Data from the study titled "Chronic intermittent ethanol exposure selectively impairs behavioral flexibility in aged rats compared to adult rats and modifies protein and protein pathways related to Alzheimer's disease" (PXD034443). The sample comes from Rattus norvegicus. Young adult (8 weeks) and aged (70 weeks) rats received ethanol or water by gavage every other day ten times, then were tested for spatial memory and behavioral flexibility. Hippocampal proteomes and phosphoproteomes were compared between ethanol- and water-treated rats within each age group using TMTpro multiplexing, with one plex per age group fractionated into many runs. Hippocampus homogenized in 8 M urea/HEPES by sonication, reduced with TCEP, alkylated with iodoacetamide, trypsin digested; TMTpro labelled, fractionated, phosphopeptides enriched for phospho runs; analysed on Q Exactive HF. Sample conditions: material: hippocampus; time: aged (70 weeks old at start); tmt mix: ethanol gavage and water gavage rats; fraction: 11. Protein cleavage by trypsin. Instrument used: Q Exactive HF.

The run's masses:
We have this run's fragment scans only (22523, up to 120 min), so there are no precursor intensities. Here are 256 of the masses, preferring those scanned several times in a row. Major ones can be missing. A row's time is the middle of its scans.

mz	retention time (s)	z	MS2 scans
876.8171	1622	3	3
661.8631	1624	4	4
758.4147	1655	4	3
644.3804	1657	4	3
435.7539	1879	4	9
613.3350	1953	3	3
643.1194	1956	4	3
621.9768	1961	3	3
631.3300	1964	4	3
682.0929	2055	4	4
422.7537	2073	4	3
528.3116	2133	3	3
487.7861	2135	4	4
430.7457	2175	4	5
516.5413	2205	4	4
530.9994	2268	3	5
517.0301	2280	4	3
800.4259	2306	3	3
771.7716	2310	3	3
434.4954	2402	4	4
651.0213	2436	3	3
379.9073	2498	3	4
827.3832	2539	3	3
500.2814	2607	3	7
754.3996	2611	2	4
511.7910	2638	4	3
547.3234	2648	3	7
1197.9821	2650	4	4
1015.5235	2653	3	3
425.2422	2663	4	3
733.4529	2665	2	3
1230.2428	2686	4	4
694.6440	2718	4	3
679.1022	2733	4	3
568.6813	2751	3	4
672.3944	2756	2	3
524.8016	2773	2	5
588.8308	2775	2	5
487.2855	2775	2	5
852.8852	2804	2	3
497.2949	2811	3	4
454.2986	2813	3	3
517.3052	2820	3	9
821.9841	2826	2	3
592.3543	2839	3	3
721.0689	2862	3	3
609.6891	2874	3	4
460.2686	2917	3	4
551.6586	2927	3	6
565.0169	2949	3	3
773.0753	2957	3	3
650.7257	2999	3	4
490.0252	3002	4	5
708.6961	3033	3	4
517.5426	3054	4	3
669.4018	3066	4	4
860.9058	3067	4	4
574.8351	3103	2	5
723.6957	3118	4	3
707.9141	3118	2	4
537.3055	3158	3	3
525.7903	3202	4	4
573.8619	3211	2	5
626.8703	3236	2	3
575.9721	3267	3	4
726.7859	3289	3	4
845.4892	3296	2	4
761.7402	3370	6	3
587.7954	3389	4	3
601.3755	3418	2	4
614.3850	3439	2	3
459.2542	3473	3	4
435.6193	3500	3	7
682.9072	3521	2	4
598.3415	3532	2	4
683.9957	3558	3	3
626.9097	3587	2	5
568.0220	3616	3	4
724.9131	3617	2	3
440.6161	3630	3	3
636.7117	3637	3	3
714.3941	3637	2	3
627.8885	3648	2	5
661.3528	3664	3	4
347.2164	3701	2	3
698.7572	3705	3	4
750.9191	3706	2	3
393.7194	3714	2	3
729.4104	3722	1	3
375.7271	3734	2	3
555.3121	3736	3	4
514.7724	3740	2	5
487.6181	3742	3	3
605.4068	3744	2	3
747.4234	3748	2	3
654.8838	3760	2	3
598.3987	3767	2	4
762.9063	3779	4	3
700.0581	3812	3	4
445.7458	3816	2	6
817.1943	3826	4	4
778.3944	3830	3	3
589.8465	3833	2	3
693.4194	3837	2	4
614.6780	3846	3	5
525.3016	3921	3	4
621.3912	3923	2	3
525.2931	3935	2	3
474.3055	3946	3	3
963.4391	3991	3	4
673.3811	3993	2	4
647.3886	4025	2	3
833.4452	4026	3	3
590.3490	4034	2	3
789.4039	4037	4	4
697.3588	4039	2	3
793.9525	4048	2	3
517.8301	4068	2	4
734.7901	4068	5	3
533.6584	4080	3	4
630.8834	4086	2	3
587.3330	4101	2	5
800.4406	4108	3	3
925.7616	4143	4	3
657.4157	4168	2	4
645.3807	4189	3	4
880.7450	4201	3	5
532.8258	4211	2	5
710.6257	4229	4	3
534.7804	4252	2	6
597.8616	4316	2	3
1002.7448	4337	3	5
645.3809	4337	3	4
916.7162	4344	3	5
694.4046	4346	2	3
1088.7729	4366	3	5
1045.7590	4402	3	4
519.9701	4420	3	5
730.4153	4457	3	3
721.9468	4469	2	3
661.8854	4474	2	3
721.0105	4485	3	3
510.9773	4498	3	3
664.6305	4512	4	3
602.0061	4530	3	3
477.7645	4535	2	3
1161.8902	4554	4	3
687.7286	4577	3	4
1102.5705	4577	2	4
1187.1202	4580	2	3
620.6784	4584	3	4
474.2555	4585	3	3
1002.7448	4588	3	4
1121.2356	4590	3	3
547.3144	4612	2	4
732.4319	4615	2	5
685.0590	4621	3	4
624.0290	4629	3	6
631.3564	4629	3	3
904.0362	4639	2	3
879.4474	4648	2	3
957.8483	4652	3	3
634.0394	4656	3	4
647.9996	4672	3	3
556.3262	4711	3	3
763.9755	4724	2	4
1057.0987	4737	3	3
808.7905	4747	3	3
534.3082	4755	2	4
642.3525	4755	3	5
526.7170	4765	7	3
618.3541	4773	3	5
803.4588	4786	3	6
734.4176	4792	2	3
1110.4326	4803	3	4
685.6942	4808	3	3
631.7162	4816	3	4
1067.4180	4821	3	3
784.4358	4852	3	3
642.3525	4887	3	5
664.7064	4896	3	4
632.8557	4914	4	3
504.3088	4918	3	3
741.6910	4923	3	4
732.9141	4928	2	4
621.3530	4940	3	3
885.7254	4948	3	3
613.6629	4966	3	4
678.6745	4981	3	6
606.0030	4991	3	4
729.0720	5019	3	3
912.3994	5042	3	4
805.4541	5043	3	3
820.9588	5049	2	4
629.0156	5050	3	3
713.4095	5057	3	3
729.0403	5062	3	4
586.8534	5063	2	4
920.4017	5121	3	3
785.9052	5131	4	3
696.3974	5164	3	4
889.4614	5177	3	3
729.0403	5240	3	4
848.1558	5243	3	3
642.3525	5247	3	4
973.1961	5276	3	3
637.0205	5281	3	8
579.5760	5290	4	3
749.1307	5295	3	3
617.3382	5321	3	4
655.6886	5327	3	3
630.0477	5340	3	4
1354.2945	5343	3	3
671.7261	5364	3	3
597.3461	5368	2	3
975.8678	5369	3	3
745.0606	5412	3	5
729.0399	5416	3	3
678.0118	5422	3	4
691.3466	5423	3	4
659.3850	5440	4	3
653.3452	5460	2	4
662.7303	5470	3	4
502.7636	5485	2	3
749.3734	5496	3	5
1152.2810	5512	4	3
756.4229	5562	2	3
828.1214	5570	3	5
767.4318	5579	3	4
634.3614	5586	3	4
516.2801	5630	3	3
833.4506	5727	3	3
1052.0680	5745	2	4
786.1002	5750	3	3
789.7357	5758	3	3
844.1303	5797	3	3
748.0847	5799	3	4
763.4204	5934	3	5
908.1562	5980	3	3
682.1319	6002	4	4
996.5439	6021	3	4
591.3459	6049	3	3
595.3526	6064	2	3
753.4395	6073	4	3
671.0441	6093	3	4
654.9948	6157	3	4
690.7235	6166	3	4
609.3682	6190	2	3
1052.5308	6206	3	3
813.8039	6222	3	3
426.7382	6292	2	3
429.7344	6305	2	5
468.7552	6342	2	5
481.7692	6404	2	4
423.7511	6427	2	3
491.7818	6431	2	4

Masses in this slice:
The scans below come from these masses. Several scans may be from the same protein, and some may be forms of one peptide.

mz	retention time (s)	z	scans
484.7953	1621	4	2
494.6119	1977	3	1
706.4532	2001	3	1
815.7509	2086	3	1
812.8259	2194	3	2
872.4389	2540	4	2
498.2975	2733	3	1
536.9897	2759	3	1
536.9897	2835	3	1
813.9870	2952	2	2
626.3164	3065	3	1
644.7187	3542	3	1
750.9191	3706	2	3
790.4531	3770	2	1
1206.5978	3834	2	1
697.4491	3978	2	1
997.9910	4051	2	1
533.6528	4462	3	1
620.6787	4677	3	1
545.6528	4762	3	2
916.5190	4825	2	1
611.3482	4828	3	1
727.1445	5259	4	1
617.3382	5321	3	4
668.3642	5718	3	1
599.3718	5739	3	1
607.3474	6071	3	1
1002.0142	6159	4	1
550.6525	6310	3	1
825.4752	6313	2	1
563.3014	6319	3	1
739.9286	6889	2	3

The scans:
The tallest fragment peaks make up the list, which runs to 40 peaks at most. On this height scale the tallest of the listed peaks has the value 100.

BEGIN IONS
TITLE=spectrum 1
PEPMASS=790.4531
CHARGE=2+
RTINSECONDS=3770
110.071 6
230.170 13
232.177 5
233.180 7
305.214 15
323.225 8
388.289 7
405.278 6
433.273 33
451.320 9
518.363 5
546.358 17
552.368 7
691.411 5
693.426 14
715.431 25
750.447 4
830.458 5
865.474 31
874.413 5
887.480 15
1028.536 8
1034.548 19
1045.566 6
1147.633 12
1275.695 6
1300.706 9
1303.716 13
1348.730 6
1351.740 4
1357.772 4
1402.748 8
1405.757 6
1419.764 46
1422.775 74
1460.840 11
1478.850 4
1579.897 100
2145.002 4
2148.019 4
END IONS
Best candidate: [TMTpro]-QIFGDYK[TMTpro]T, 99%
Fragment annotation: 305.21 -> tag ion | 405.28 -> a1 | 433.27 -> b1 | 518.36 -> a2 | 546.36 -> b2 | 552.37 -> y2 | 693.43 -> b3 | 715.43 -> y3 | 750.45 -> b4 | 830.46 -> y4 | 865.47 -> b5 | 887.48 -> y5 | 1028.54 -> b6 | 1034.55 -> y6 | 1147.63 -> y7 | 1460.84 -> b7 | 1579.90 -> precursor

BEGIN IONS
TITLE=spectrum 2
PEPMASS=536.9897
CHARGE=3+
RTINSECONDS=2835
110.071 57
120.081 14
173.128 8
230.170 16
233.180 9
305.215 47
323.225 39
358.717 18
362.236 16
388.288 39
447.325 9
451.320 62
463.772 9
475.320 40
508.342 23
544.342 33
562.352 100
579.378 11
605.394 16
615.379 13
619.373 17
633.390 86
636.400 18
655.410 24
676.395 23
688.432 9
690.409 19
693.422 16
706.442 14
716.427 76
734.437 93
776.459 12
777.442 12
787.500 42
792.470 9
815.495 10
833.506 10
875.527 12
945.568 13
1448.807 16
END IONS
Best candidate: unassigned

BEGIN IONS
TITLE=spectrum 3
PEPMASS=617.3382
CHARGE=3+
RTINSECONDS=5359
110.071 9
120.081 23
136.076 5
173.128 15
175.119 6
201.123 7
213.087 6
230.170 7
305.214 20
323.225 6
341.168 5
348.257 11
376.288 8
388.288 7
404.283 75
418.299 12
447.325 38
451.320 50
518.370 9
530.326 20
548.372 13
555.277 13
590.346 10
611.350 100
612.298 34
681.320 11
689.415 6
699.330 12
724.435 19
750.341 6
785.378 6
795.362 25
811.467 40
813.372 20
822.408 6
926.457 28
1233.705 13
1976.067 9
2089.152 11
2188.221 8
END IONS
Best candidate: [TMTpro]-VC[Trioxidation]GSNLLSIC[Carbamidomethyl]K[TMTpro], 90%
Fragment annotation: 173.13 -> int. LS-CO | 201.12 -> int. LS | 305.21 -> tag ion | 376.29 -> a1 | 404.28 -> b1 | 451.32 -> y1 | 555.28 -> b2 | 611.35 -> y2 | 612.30 -> b3 | 681.32 -> b4-H2O | 699.33 -> b4 | 724.44 -> y3 | 785.38 -> a5 | 795.36 -> b5-H2O | 811.47 -> y4 | 813.37 -> b5 | 926.46 -> b6

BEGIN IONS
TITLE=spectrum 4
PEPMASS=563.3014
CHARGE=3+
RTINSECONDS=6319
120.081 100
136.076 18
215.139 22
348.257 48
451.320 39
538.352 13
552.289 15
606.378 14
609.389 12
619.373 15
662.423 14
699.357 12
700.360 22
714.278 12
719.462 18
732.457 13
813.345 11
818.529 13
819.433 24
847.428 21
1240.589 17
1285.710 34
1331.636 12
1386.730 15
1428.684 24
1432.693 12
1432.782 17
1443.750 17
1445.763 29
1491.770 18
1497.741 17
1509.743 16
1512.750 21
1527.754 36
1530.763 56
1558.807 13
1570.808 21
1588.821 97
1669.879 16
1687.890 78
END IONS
Best candidate: [TMTpro]-LGGSLIVAFEGSPV with a calcium ion in place of two protons (+37.947 Da) (unlocalised), 40%; else anything else, 60%
Fragment annotation: 120.08 -> imm(F) | 215.14 -> y2 | 619.37 -> b4 | 732.46 -> b5 | 1386.73 -> b11 | 1570.81 -> b13 | 1687.89 -> precursor

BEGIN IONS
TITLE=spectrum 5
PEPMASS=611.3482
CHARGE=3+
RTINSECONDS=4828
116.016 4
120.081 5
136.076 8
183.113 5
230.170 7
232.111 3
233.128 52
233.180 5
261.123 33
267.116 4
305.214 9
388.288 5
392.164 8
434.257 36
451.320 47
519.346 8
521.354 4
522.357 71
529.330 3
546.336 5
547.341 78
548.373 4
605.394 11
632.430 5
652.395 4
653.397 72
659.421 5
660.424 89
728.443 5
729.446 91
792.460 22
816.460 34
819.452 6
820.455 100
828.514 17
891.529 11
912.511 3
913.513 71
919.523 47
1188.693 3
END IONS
Best candidate: [TMTpro]-ELIC[Carbamidomethyl]VPYMAK[TMTpro], 50%; else [TMTpro]-EIIC[Carbamidomethyl]VPYMAK[TMTpro], 50%
Fragment annotation (first sequence): 136.08 -> imm(Y) | 233.13 -> int. PY-CO | 261.12 -> int. PY | 305.21 -> tag ion | 392.16 -> int. PYM | 434.26 -> b1 | 451.32 -> y1 | 519.35 -> a2 | 522.36 -> y2 | 529.33 -> b2-H2O | 547.34 -> b2 | 632.43 -> a3 | 653.40 -> y3 | 660.42 -> b3 | 792.46 -> a4 | 816.46 -> y4 | 820.46 -> b4 | 891.53 -> a5 | 913.51 -> y5 | 919.52 -> b5

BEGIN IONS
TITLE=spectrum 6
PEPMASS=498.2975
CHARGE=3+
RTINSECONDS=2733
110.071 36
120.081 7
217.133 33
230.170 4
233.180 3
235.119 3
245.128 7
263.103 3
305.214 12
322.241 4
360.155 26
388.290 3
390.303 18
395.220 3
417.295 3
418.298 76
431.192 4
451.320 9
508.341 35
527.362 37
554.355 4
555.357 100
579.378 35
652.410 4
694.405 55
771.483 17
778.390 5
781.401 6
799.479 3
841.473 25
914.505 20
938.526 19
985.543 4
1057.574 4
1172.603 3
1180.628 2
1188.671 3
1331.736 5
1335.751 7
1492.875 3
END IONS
Best candidate: [TMTpro]-LHPFDAGK[TMTpro], 99%
Fragment annotation: 110.07 -> imm(H) | 120.08 -> imm(F) | 217.13 -> int. PF-CO | 235.12 -> int. HP | 245.13 -> int. PF | 263.10 -> int. FD | 305.21 -> tag ion | 360.16 -> int. PFD | 390.30 -> a1 | 418.30 -> b1 | 431.19 -> int. PFDA | 451.32 -> y1 | 508.34 -> y2 | 527.36 -> a2 | 555.36 -> b2 | 579.38 -> y3 | 652.41 -> b3 | 694.41 -> y4 | 771.48 -> a4 | 799.48 -> b4 | 841.47 -> y5 | 914.51 -> b5 | 938.53 -> y6 | 985.54 -> b6 | 1057.57 -> y7-H2O | 1492.88 -> precursor

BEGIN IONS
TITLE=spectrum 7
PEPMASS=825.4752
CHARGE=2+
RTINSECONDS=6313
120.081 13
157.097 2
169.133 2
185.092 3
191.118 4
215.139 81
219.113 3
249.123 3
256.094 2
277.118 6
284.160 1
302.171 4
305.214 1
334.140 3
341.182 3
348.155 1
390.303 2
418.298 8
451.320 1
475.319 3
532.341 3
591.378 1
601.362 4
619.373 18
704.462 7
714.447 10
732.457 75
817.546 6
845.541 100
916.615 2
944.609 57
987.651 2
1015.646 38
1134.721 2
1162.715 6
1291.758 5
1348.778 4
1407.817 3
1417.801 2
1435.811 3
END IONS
Best candidate: [TMTpro]-LGGSLIVAFEGSPV, 99%
Fragment annotation: 120.08 -> imm(F) | 157.10 -> int. SP-CO | 185.09 -> int. SP | 191.12 -> int. AF-CO | 215.14 -> y2 | 219.11 -> int. AF | 249.12 -> int. FE-CO | 277.12 -> int. FE | 284.16 -> y3-H2O | 302.17 -> y3 | 305.21 -> tag ion | 334.14 -> int. FEG | 341.18 -> y4-H2O | 348.16 -> int. AFE | 390.30 -> a1 | 418.30 -> b1 | 475.32 -> b2 | 532.34 -> b3 | 591.38 -> a4 | 601.36 -> b4-H2O | 619.37 -> b4 | 704.46 -> a5 | 714.45 -> b5-H2O | 732.46 -> b5 | 817.55 -> a6 | 845.54 -> b6 | 916.62 -> a7 | 944.61 -> b7 | 987.65 -> a8 | 1015.65 -> b8 | 1134.72 -> a9 | 1162.72 -> b9 | 1291.76 -> b10 | 1348.78 -> b11 | 1407.82 -> a12 | 1417.80 -> b12-H2O | 1435.81 -> b12

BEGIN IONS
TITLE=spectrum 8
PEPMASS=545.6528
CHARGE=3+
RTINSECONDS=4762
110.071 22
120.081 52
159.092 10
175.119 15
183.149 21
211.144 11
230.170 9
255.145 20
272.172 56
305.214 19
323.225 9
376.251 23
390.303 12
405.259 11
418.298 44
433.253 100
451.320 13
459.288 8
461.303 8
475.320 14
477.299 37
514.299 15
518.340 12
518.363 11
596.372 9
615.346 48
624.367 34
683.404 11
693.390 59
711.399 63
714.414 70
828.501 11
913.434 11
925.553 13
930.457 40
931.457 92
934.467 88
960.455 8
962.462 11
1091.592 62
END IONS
Best candidate: [TMTpro]-ATFSPIVTLEPR, 99%
Fragment annotation: 120.08 -> imm(F) | 175.12 -> y1 | 183.15 -> int. PI-CO | 211.14 -> int. PI | 255.15 -> y2-NH3 | 272.17 -> y2 | 305.21 -> tag ion | 376.25 -> b1 | 459.29 -> b2-H2O | 477.30 -> b2 | 514.30 -> y4 | 596.37 -> a3 | 615.35 -> y5 | 624.37 -> b3 | 683.40 -> a4 | 693.39 -> b4-H2O | 711.40 -> b4 | 714.41 -> y6

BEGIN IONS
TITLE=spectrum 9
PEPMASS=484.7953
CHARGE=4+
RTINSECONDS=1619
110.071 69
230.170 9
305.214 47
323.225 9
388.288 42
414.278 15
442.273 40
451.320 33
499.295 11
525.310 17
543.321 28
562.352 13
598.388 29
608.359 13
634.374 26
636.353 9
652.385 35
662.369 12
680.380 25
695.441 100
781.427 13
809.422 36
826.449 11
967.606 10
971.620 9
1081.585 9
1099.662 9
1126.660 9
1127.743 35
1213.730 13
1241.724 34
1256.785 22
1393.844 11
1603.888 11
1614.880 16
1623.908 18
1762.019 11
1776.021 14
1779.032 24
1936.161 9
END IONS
Best candidate: [TMTpro]-HTHEK[TMTpro]PFK[TMTpro], 99%
Fragment annotation: 110.07 -> imm(H) | 305.21 -> tag ion | 414.28 -> a1 | 442.27 -> b1 | 451.32 -> y1 | 525.31 -> b2-H2O | 543.32 -> b2 | 562.35 -> int. EK[TMTpro] | 598.39 -> y2 | 652.39 -> a3 | 662.37 -> b3-H2O | 680.38 -> b3 | 695.44 -> y3 | 781.43 -> a4 | 809.42 -> b4 | 1127.74 -> y4 | 1213.73 -> a5 | 1241.72 -> b5 | 1256.79 -> y5 | 1393.84 -> y6 | 1936.16 -> precursor

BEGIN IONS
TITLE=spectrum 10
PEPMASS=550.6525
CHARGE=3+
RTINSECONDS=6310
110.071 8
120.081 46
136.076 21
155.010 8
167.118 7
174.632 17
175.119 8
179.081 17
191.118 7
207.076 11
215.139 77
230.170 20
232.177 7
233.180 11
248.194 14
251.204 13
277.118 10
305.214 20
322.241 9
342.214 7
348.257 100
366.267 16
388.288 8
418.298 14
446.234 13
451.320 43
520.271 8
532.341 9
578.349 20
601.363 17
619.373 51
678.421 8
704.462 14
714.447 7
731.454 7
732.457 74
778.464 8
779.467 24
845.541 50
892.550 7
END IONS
The same neutral mass as scan 7, at another charge and at about the same time. Recurring here: scan 7's b1, b3, b4, b5, b6 and y2.
Best candidate: [TMTpro]-LGGSLIVAFEGSPV, 90%
Fragment annotation: 120.08 -> imm(F) | 215.14 -> y2 | 277.12 -> int. FE | 305.21 -> tag ion | 418.30 -> b1 | 532.34 -> b3 | 601.36 -> b4-H2O | 619.37 -> b4 | 704.46 -> a5 | 714.45 -> b5-H2O | 732.46 -> b5 | 845.54 -> b6

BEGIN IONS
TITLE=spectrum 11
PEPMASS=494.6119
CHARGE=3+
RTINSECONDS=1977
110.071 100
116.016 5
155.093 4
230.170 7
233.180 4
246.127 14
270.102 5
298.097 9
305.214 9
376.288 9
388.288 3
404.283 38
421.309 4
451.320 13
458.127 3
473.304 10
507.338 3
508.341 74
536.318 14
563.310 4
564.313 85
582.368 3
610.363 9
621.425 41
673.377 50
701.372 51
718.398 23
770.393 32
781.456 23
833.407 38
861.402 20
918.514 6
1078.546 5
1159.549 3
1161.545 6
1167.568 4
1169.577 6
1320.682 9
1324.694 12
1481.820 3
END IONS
Best candidate: [TMTpro]-VC[Carbamidomethyl]HC[Carbamidomethyl]LGK[TMTpro], 99%
Fragment annotation: 110.07 -> imm(H) | 270.10 -> int. C[Carbamidomethyl]H-CO | 298.10 -> int. C[Carbamidomethyl]H | 305.21 -> tag ion | 376.29 -> a1 | 404.28 -> b1 | 451.32 -> y1 | 458.13 -> int. C[Carbamidomethyl]HC[Carbamidomethyl] | 508.34 -> y2 | 536.32 -> a2 | 564.31 -> b2 | 621.43 -> y3 | 673.38 -> a3 | 701.37 -> b3 | 781.46 -> y4 | 833.41 -> a4 | 861.40 -> b4 | 918.51 -> y5 | 1078.55 -> y6 | 1481.82 -> precursor

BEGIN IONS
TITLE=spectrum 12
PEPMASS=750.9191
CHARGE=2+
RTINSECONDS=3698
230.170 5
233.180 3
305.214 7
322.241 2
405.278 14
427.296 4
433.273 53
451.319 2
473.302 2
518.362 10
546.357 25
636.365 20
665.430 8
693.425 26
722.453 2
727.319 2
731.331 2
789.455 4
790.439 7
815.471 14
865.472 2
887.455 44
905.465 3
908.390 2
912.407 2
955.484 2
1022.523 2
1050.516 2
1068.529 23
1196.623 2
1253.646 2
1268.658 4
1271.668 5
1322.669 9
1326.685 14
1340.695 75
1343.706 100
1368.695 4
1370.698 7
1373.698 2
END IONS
Against scan 1, the neutral mass is about 79.07 Da lighter. Recurring here: scan 1's b1, b2 and b3. Shifted by that mass: that scan's y6 to 955.48 (y5 here).
Best candidate: [TMTpro]-QIFGDYK[TMTpro] with a sodium ion in place of a proton (+21.982 Da) (unlocalised), 90%
Fragment annotation: 305.21 -> tag ion | 405.28 -> a1 | 433.27 -> b1 | 451.32 -> y1 | 518.36 -> a2 | 546.36 -> b2 | 665.43 -> a3 | 693.43 -> b3 | 887.46 -> b5 | 955.48 -> y5 | 1022.52 -> a6 | 1050.52 -> b6

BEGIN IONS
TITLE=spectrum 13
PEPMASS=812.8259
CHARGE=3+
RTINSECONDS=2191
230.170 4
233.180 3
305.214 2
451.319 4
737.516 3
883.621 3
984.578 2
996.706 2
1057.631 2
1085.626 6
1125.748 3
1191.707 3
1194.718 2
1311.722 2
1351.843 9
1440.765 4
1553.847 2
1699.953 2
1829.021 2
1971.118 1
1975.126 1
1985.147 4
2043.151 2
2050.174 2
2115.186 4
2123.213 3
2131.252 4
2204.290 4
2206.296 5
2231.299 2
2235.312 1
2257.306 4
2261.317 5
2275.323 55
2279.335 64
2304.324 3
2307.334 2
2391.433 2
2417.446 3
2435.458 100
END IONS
Best candidate: [TMTpro]-K[TMTpro]C[Carbamidomethyl]STPEEIK[TMTpro]K[TMTpro], 90%
Fragment annotation: 305.21 -> tag ion | 451.32 -> y1 | 737.52 -> b1 | 883.62 -> y2 | 984.58 -> b3 | 996.71 -> y3 | 1057.63 -> a4 | 1085.63 -> b4 | 1125.75 -> y4 | 1311.72 -> b6 | 1351.84 -> y6 | 1440.77 -> b7 | 1553.85 -> b8 | 1699.95 -> y9

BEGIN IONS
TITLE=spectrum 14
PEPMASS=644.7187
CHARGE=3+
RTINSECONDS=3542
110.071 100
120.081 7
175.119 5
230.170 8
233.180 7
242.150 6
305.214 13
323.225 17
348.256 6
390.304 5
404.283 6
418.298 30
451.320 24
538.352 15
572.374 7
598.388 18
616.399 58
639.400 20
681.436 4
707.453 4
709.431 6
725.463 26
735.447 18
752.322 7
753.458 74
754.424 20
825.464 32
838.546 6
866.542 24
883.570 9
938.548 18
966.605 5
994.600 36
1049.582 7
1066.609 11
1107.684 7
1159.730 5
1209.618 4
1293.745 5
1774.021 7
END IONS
Best candidate: [TMTpro]-LPTHIQLADTSK[TMTpro], 99%
Fragment annotation: 110.07 -> imm(H) | 242.15 -> int. IQ | 305.21 -> tag ion | 390.30 -> a1 | 418.30 -> b1 | 451.32 -> y1 | 538.35 -> y2 | 598.39 -> b3-H2O | 616.40 -> b3 | 639.40 -> y3 | 725.46 -> a4 | 735.45 -> b4-H2O | 753.46 -> b4 | 754.42 -> y4 | 825.46 -> y5 | 838.55 -> a5 | 866.54 -> b5 | 938.55 -> y6 | 966.61 -> a6 | 994.60 -> b6 | 1049.58 -> y7-NH3 | 1066.61 -> y7 | 1107.68 -> b7 | 1293.75 -> b9

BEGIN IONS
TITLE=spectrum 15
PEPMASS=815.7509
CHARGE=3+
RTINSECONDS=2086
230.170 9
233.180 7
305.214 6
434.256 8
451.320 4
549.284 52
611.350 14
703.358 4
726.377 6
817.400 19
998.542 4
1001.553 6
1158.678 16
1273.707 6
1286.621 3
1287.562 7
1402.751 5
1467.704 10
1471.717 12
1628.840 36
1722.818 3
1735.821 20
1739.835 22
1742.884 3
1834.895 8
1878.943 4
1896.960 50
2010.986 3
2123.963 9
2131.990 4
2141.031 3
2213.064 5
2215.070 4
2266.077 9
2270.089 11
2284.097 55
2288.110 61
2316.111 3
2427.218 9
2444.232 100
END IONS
Best candidate: [TMTpro]-EDPGNPEEDK[TMTpro]DC[Carbamidomethyl]K[TMTpro], 99%
Fragment annotation: 305.21 -> tag ion | 434.26 -> b1 | 451.32 -> y1 | 549.28 -> b2 | 611.35 -> y2 | 703.36 -> b4 | 726.38 -> y3 | 817.40 -> b5 | 1158.68 -> y4 | 1273.71 -> y5 | 1287.56 -> b9 | 1402.75 -> y6 | 1628.84 -> y8 | 1742.88 -> y9 | 1834.90 -> b11 | 1878.94 -> y11-H2O | 1896.96 -> y11

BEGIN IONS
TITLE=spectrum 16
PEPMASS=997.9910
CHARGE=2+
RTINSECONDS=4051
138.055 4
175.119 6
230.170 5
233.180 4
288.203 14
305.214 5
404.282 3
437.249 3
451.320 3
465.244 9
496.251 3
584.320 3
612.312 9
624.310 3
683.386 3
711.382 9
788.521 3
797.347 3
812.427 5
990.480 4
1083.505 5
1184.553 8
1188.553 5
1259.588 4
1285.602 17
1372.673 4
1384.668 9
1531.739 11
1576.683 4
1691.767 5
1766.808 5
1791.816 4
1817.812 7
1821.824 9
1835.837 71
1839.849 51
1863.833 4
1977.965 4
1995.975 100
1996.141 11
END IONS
Best candidate: [TMTpro]-C[Carbamidomethyl]FVTTNC[Carbamidomethyl]ALQFSSR, 90%
Fragment annotation: 175.12 -> y1 | 305.21 -> tag ion | 437.25 -> a1 | 465.24 -> b1 | 496.25 -> y4 | 584.32 -> a2 | 612.31 -> b2 | 624.31 -> y5 | 683.39 -> a3 | 711.38 -> b3 | 812.43 -> b4

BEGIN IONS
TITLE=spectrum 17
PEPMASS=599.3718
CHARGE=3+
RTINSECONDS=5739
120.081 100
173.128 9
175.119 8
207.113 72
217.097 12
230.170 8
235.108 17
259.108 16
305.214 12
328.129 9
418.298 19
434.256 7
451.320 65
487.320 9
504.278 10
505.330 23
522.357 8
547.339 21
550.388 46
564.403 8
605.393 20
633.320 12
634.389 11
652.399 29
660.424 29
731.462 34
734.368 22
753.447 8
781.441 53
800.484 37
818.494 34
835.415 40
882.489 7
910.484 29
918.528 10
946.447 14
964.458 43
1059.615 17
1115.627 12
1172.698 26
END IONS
Best candidate: [TMTpro]-ELLASIDSLVK[TMTpro], 99%
Fragment annotation: 305.21 -> tag ion | 434.26 -> b1 | 451.32 -> y1 | 547.34 -> b2 | 550.39 -> y2 | 660.42 -> b3 | 731.46 -> b4 | 800.48 -> b5-H2O | 818.49 -> b5 | 1115.63 -> b8-H2O

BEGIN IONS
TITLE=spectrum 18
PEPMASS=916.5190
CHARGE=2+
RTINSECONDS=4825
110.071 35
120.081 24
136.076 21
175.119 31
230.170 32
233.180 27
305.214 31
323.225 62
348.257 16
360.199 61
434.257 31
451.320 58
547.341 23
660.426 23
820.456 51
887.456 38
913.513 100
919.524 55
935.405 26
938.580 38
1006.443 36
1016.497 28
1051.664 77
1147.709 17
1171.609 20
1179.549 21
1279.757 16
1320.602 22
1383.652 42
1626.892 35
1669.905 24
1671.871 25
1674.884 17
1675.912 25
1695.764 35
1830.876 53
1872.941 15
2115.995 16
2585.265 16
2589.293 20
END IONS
Best candidate: [TMTpro]-ELIC[Carbamidomethyl]VPYMAK[TMTpro], 50%; else [TMTpro]-EIIC[Carbamidomethyl]VPYMAK[TMTpro], 50%
Fragment annotation (first sequence): 136.08 -> imm(Y) | 305.21 -> tag ion | 434.26 -> b1 | 451.32 -> y1 | 547.34 -> b2 | 660.43 -> b3 | 820.46 -> b4 | 913.51 -> y5 | 919.52 -> b5

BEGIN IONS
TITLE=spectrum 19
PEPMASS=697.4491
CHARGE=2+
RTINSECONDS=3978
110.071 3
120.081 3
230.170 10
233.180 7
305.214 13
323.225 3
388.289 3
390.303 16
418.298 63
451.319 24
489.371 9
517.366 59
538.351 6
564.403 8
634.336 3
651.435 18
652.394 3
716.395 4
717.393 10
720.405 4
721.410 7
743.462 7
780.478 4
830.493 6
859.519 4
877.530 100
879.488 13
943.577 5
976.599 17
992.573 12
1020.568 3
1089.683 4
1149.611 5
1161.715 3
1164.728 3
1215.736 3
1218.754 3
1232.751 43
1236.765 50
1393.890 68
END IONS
Best candidate: [TMTpro]-LVPESLK[TMTpro], 99%
Fragment annotation: 305.21 -> tag ion | 390.30 -> a1 | 418.30 -> b1 | 451.32 -> y1 | 489.37 -> a2 | 517.37 -> b2 | 564.40 -> y2 | 651.44 -> y3 | 743.46 -> b4 | 780.48 -> y4 | 830.49 -> b5 | 859.52 -> y5-H2O | 877.53 -> y5 | 943.58 -> b6 | 976.60 -> y6 | 1393.89 -> precursor

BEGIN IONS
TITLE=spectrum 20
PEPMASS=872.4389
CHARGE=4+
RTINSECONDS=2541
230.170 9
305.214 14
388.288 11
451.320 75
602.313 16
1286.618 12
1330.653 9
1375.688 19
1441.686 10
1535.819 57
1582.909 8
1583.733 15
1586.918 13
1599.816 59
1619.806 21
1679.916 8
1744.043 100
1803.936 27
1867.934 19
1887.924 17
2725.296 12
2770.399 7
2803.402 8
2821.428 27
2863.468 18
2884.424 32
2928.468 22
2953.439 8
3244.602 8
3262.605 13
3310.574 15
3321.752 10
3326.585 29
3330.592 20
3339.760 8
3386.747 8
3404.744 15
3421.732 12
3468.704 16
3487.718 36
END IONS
Best candidate: [TMTpro]-M[Oxidation]NEEVK[TMTpro]EDPGNPEEDK[TMTpro]DC[Trioxidation]K[TMTpro], 40%; else anything else, 60%
Fragment annotation: 305.21 -> tag ion | 451.32 -> y1 | 602.31 -> y2 | 1375.69 -> y6-H2O | 1535.82 -> b8-CH4SO | 1599.82 -> b8 | 1619.81 -> y8 | 1803.94 -> b11-CH4SO | 1867.93 -> b11 | 1887.92 -> y11 | 2770.40 -> b16 | 2821.43 -> b17-CH4SO

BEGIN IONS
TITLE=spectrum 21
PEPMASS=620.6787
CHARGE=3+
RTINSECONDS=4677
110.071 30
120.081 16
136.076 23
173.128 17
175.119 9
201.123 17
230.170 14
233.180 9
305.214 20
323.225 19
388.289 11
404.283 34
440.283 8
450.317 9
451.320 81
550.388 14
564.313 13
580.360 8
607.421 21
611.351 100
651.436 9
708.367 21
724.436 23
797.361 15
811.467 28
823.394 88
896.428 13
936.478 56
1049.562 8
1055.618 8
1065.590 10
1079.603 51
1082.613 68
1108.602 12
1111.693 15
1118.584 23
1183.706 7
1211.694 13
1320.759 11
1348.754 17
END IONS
Against scan 3, the neutral mass is about 10.02 Da heavier. Shared peaks include that scan's b1, y1, y2, y3 and y4. Shifted by that mass: scan 3's b5 to 823.39, b6 to 936.48.
Best candidate: [TMTpro]-VC[Carbamidomethyl]GSN[Deamidated]LLSIC[Carbamidomethyl]K[TMTpro], 99%
Fragment annotation: 173.13 -> int. LS-CO | 201.12 -> int. LS | 305.21 -> tag ion | 404.28 -> b1 | 451.32 -> y1 | 564.31 -> b2 | 611.35 -> y2 | 708.37 -> b4 | 724.44 -> y3 | 811.47 -> y4 | 823.39 -> b5 | 936.48 -> b6 | 1049.56 -> b7 | 1118.58 -> b8-H2O

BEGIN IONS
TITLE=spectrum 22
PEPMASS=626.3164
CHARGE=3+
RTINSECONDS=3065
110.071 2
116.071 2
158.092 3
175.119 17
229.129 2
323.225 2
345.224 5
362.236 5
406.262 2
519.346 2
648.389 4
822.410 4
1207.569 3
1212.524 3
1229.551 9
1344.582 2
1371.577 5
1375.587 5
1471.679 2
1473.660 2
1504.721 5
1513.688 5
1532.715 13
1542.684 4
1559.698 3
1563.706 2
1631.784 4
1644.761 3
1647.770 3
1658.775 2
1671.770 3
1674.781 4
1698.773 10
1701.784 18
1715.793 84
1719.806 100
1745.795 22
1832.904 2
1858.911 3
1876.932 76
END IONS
Best candidate: [TMTpro]-TLEQQENFSEVAR with a sodium ion in place of a proton (+21.982 Da); the site is not settled, 90%
Fragment annotation: 158.09 -> y1-NH3 | 175.12 -> y1 | 229.13 -> y2-NH3 | 345.22 -> y3 | 406.26 -> b1 | 519.35 -> b2 | 648.39 -> b3 | 822.41 -> y7 | 1212.52 -> y10-NH3 | 1229.55 -> y10 | 1471.68 -> y12 | 1504.72 -> a10 | 1532.72 -> b10 | 1631.78 -> b11 | 1876.93 -> precursor

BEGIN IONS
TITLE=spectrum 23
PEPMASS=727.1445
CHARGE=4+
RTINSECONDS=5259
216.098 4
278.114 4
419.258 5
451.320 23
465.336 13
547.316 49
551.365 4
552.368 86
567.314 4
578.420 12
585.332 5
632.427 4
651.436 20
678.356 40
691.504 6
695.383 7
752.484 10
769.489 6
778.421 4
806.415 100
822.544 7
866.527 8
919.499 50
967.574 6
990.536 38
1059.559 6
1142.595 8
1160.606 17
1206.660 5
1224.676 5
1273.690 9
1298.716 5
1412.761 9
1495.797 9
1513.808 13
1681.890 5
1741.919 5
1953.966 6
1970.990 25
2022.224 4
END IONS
Best candidate: [TMTpro]-NQMQIASTLLNYGAETNTVTK[TMTpro], 99%
Fragment annotation: 216.10 -> int. TN | 278.11 -> int. NY | 419.26 -> b1 | 451.32 -> y1 | 547.32 -> b2 | 552.37 -> y2 | 651.44 -> y3 | 678.36 -> b3 | 752.48 -> y4 | 778.42 -> a4 | 806.42 -> b4 | 866.53 -> y5 | 919.50 -> b5 | 967.57 -> y6 | 990.54 -> b6 | 1059.56 -> b7-H2O | 1160.61 -> b8-H2O | 1206.66 -> y9-H2O | 1224.68 -> y9 | 1273.69 -> b9-H2O | 1681.89 -> b12

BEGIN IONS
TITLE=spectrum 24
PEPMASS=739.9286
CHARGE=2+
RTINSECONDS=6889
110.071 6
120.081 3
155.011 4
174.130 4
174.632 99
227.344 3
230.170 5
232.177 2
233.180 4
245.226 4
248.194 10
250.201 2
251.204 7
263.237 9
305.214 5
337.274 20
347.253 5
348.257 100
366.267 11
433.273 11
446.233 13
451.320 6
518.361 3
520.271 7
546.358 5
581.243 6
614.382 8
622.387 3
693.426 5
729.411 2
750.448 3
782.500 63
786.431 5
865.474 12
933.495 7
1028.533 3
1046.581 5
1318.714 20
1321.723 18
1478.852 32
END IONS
Compared with scan 12, the neutral mass is about 21.98 Da lighter. Recurring here: that scan's b1, b2, b3 and y1. Moved by the same mass: scan 12's b5 to 865.47, b6 to 1028.53, y5 to 933.50.
Best candidate: [TMTpro]-QIFGDYK[TMTpro], 90%
Fragment annotation: 120.08 -> imm(F) | 305.21 -> tag ion | 433.27 -> b1 | 451.32 -> y1 | 518.36 -> a2 | 546.36 -> b2 | 614.38 -> y2 | 693.43 -> b3 | 729.41 -> y3 | 750.45 -> b4 | 786.43 -> y4 | 865.47 -> b5 | 933.50 -> y5 | 1028.53 -> b6 | 1046.58 -> y6 | 1478.85 -> precursor

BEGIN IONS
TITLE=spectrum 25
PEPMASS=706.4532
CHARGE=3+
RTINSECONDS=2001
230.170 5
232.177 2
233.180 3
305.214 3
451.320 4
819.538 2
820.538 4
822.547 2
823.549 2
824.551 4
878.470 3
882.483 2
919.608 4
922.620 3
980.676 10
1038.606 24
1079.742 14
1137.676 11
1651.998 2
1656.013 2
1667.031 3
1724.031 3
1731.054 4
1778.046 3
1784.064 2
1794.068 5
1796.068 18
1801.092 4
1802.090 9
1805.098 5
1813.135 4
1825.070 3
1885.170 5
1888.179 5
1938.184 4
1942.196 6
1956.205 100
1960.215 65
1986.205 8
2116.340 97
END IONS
Best candidate: [TMTpro]-GK[TMTpro]EDVPK[TMTpro]K[TMTpro], 90%
Fragment annotation: 305.21 -> tag ion | 451.32 -> y1 | 980.68 -> y3 | 1038.61 -> b4 | 1079.74 -> y4 | 1137.68 -> b5 | 1667.03 -> b7

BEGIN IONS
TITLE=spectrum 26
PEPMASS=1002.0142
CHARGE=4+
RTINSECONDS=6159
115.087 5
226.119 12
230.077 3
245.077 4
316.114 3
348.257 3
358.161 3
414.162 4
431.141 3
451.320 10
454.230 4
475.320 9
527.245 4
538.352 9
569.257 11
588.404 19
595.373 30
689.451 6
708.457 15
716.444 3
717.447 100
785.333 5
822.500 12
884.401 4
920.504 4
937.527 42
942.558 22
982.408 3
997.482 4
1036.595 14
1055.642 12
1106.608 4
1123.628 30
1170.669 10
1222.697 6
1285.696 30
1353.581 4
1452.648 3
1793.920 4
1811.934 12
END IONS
Best candidate: [TMTpro]-GLLEPQIDDPDSNLEEVIDEADAVSVN[Deamidated]NLGSK[TMTpro], 95%; else [TMTpro]-GLLEPQIDDPDSNLEEVIDEADAVSVNN[Deamidated]LGSK[TMTpro], 5%
Fragment annotation (first sequence): 226.12 -> int. PQ | 230.08 -> int. N[Deamidated]N | 245.08 -> int. DE | 316.11 -> int. DEA | 358.16 -> int. EEV | 414.16 -> int. PDSN | 431.14 -> int. DEAD | 451.32 -> y1 | 454.23 -> int. PQID | 475.32 -> b2 | 527.25 -> int. PDSNL | 538.35 -> y2 | 569.26 -> int. PQIDD | 588.40 -> b3 | 595.37 -> y3 | 689.45 -> a4 | 708.46 -> y4 | 717.45 -> b4 | 822.50 -> y5 | 920.50 -> y6-NH3 | 937.53 -> y6 | 942.56 -> b6 | 1036.60 -> y7 | 1055.64 -> b7 | 1106.61 -> y8-NH3 | 1123.63 -> y8 | 1170.67 -> b8 | 1222.70 -> y9 | 1285.70 -> b9 | 1793.92 -> b14-H2O | 1811.93 -> b14

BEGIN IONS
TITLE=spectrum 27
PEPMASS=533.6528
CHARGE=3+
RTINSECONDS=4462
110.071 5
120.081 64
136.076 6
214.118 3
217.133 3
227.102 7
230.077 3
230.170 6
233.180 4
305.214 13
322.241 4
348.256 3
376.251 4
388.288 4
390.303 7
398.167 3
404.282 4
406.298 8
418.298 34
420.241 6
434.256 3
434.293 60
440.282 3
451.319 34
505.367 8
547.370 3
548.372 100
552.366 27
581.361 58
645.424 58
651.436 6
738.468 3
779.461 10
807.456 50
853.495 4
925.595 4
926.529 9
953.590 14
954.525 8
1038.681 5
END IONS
Best candidate: [TMTpro]-LYPEFPPK[TMTpro], 99%
Fragment annotation: 120.08 -> imm(F) | 136.08 -> imm(Y) | 227.10 -> int. PE | 305.21 -> tag ion | 390.30 -> a1 | 418.30 -> b1 | 434.29 -> y1-NH3 | 451.32 -> y1 | 548.37 -> y2 | 581.36 -> b2 | 645.42 -> y3 | 779.46 -> a4 | 807.46 -> b4 | 926.53 -> a5 | 954.53 -> b5

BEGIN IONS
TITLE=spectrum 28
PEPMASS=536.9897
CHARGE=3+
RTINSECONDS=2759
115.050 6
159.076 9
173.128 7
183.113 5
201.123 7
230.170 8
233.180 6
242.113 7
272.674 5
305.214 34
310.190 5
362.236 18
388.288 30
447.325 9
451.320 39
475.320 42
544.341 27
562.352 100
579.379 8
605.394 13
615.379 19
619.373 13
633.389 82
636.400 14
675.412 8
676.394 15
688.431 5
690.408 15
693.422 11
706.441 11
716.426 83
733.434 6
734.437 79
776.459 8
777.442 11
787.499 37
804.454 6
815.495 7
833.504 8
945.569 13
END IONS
Best candidate: [TMTpro]-GLSATVT[Dehydrated]GGQK[TMTpro], 90%
Fragment annotation: 115.05 -> int. GG | 159.08 -> int. SA | 173.13 -> int. LS-CO | 183.11 -> int. VT[Dehydrated] | 201.12 -> int. LS | 305.21 -> tag ion | 310.19 -> y3-NH3++ | 362.24 -> b1 | 447.33 -> a2 | 451.32 -> y1 | 475.32 -> b2 | 544.34 -> b3-H2O | 562.35 -> b3 | 579.38 -> y2 | 605.39 -> a4 | 615.38 -> b4-H2O | 619.37 -> y3-NH3 | 633.39 -> b4 | 636.40 -> y3 | 675.41 -> y4-H2O | 676.39 -> y4-NH3 | 693.42 -> y4 | 706.44 -> a5 | 716.43 -> b5-H2O | 734.44 -> b5 | 776.46 -> y5 | 815.50 -> b6-H2O | 833.50 -> b6

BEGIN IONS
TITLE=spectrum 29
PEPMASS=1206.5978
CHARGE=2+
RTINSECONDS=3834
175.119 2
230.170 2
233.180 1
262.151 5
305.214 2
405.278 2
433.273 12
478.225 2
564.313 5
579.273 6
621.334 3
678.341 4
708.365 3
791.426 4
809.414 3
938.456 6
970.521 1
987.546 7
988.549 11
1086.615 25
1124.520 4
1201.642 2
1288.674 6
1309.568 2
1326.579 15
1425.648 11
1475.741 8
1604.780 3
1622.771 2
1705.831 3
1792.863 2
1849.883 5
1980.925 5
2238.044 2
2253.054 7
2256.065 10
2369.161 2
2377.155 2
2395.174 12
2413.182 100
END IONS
Best candidate: [TMTpro]-QMGSTEGESDVPVLVTSESR, 99%
Fragment annotation: 175.12 -> y1 | 262.15 -> y2 | 305.21 -> tag ion | 405.28 -> a1 | 433.27 -> b1 | 478.23 -> y4 | 564.31 -> b2 | 579.27 -> y5 | 621.33 -> b3 | 678.34 -> y6 | 708.37 -> b4 | 791.43 -> y7 | 809.41 -> b5 | 938.46 -> b6 | 970.52 -> y9-NH3 | 987.55 -> y9 | 1086.62 -> y10 | 1124.52 -> b8 | 1201.64 -> y11 | 1288.67 -> y12 | 1326.58 -> b10 | 1425.65 -> b11

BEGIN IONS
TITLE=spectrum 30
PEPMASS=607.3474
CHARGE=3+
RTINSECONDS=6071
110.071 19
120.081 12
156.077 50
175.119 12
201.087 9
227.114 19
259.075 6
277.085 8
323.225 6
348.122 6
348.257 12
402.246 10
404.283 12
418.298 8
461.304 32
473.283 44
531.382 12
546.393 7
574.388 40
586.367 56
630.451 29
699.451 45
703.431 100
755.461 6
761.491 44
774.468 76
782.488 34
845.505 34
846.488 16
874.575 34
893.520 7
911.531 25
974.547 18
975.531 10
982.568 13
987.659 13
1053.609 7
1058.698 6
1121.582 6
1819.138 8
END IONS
Best candidate: [TMTpro]-VGIEAAEM[Oxidation]LLANLR, 99%
Fragment annotation: 175.12 -> y1 | 201.09 -> int. EA | 259.08 -> int. EM[Oxidation]-H2O | 277.09 -> int. EM[Oxidation] | 348.12 -> int. AEM[Oxidation] | 402.25 -> y3 | 404.28 -> b1 | 461.30 -> b2 | 473.28 -> y4 | 546.39 -> a3 | 574.39 -> b3 | 586.37 -> y5 | 699.45 -> y6 | 703.43 -> b4 | 774.47 -> b5 | 782.49 -> y7-CH4SO | 845.51 -> b6 | 846.49 -> y7 | 911.53 -> y8-CH4SO | 974.55 -> b7 | 975.53 -> y8 | 982.57 -> y9-CH4SO | 1053.61 -> y10-CH4SO | 1121.58 -> b8

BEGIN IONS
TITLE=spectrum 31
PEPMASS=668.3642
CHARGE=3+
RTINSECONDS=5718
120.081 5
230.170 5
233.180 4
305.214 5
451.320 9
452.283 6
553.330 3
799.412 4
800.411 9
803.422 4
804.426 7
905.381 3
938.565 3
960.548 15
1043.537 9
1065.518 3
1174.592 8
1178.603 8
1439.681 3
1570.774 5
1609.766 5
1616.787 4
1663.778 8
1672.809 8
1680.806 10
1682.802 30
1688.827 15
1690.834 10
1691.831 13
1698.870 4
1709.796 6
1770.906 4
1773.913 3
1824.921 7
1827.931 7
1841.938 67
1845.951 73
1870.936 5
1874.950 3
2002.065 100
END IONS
Best candidate: [TMTpro]-FTDFIDTC[Carbamidomethyl]LIK[TMTpro] + a sodium ion in place of a proton (+21.982 Da) (site open), 40%; else anything else, 60%
Fragment annotation: 120.08 -> imm(F) | 305.21 -> tag ion | 451.32 -> y1 | 452.28 -> b1 | 553.33 -> b2 | 938.57 -> y5 | 1065.52 -> b6 | 1439.68 -> b9

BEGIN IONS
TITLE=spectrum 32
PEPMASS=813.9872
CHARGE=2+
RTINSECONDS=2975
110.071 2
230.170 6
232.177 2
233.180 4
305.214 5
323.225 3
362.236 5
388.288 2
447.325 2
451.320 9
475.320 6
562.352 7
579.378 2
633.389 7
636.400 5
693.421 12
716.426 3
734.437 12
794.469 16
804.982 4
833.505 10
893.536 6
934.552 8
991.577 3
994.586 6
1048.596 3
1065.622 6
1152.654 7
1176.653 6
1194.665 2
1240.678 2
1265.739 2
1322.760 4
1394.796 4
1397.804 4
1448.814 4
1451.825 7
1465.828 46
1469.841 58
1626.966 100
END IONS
Compared with scan 28, the neutral mass is about 18.01 Da heavier. Recurring here: scan 28's b3, b4, b5, b6, y1, y2, y3 and y4. Shifted by that mass: that scan's y5 to 794.47.
Best candidate: [TMTpro]-GLSATVTGGQK[TMTpro], 99%
Fragment annotation: 305.21 -> tag ion | 362.24 -> b1 | 447.33 -> a2 | 451.32 -> y1 | 475.32 -> b2 | 562.35 -> b3 | 579.38 -> y2 | 633.39 -> b4 | 636.40 -> y3 | 693.42 -> y4 | 716.43 -> b5-H2O | 734.44 -> b5 | 794.47 -> y5 | 804.98 -> precursor-H2O++ | 833.51 -> b6 | 893.54 -> y6 | 934.55 -> b7 | 991.58 -> b8 | 994.59 -> y7 | 1048.60 -> b9 | 1065.62 -> y8 | 1152.65 -> y9 | 1176.65 -> b10 | 1265.74 -> y10 | 1626.97 -> precursor

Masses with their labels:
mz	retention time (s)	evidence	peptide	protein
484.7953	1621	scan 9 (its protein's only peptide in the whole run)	[TMTpro]-HTHEK[TMTpro]PFK[TMTpro]	Ctcf (rests on one peptide)
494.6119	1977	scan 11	[TMTpro]-VC[Carbamidomethyl]HC[Carbamidomethyl]LGK[TMTpro]	Plp1
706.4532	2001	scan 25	[TMTpro]-GK[TMTpro]EDVPK[TMTpro]K[TMTpro]	Ank2
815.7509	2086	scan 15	[TMTpro]-EDPGNPEEDK[TMTpro]DC[Carbamidomethyl]K[TMTpro]	Ank2
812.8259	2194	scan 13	[TMTpro]-K[TMTpro]C[Carbamidomethyl]STPEEIK[TMTpro]K[TMTpro]	Dstn
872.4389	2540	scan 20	[TMTpro]-M[Oxidation]NEEVK[TMTpro]EDPGNPEEDK[TMTpro]DC[Trioxidation]K[TMTpro] (only a guess)	Ank2, if the peptide is right
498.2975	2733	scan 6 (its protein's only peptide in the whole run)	[TMTpro]-LHPFDAGK[TMTpro]	Hdac11 (rests on one peptide)
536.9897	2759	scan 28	[TMTpro]-GLSATVT[Dehydrated]GGQK[TMTpro]	Plp1
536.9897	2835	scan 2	unknown	-
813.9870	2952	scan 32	[TMTpro]-GLSATVTGGQK[TMTpro]	Plp1
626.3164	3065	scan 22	[TMTpro]-TLEQQENFSEVAR and a sodium ion in place of a proton (+21.982 Da), position not fixed by the fragments	Ank2
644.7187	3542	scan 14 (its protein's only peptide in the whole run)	[TMTpro]-LPTHIQLADTSK[TMTpro]	Mlip (rests on one peptide)
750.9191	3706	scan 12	[TMTpro]-QIFGDYK[TMTpro] with a sodium ion in place of a proton (+21.982 Da); the site is not settled	Plp1
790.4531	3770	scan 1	[TMTpro]-QIFGDYK[TMTpro]T	Plp1
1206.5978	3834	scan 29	[TMTpro]-QMGSTEGESDVPVLVTSESR	Ank2
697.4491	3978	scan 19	[TMTpro]-LVPESLK[TMTpro]	Spart
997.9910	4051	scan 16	[TMTpro]-C[Carbamidomethyl]FVTTNC[Carbamidomethyl]ALQFSSR	Dnajc11
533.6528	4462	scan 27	[TMTpro]-LYPEFPPK[TMTpro]	Spart
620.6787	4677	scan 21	[TMTpro]-VC[Carbamidomethyl]GSN[Deamidated]LLSIC[Carbamidomethyl]K[TMTpro]	Plp1
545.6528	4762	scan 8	[TMTpro]-ATFSPIVTLEPR	Ank2
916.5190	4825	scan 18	[TMTpro]-ELIC[Carbamidomethyl]VPYMAK[TMTpro] (I or L uncertain)	Ank2
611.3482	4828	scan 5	[TMTpro]-ELIC[Carbamidomethyl]VPYMAK[TMTpro] (I or L uncertain)	Ank2
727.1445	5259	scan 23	[TMTpro]-NQMQIASTLLNYGAETNTVTK[TMTpro]	Ank2
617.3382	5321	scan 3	[TMTpro]-VC[Trioxidation]GSNLLSIC[Carbamidomethyl]K[TMTpro]	Plp1
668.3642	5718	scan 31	[TMTpro]-FTDFIDTC[Carbamidomethyl]LIK[TMTpro] + a sodium ion in place of a proton (+21.982 Da) (site open) (only a guess)	Mink1, if the peptide is right
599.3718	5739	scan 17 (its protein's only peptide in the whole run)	[TMTpro]-ELLASIDSLVK[TMTpro]	Sil1 (rests on one peptide)
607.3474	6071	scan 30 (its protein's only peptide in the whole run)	[TMTpro]-VGIEAAEM[Oxidation]LLANLR	Rtca (rests on one peptide)
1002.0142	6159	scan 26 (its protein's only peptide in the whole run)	[TMTpro]-GLLEPQIDDPDSNLEEVIDEADAVSVN[Deamidated]NLGSK[TMTpro] (site uncertain)	Endod1 (rests on one peptide)
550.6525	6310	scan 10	[TMTpro]-LGGSLIVAFEGSPV	Dstn
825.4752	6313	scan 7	[TMTpro]-LGGSLIVAFEGSPV	Dstn
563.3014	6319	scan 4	[TMTpro]-LGGSLIVAFEGSPV, carrying a calcium ion in place of two protons (+37.947 Da) at an undetermined site (only a guess)	Dstn, if the peptide is right
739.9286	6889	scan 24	[TMTpro]-QIFGDYK[TMTpro]	Plp1

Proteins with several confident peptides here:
- Scans 1, 3, 11, 12, 21, 24, 28 and 32: 5 peptides of Myelin proteolipid protein (Plp1, P60203). These scans cover residues 99-106, 112-122, 138-144 and 219-229 of its 277 residues.
- Scans 5, 8, 15, 18, 22, 23, 25 and 29: 7 peptides of Ankyrin 2 (Ank2, A0A0G2KAS9). These scans cover residues 655-675, 1229-1240, 1335-1344, 1372-1384, 1808-1815, 2651-2670 and 2740-2752 of its 4013 residues. Scan 20 may belong here too.
- Scans 7, 10 and 13: 2 peptides of Destrin (Dstn, Q7M0E3). These scans cover residues 22-31 and 152-165 of its 165 residues. Scan 4 may belong here too.
- Scans 19 and 27: 2 peptides of Spartin (Spart, E9PT90). These scans cover residues 121-128 and 535-541 of its 682 residues.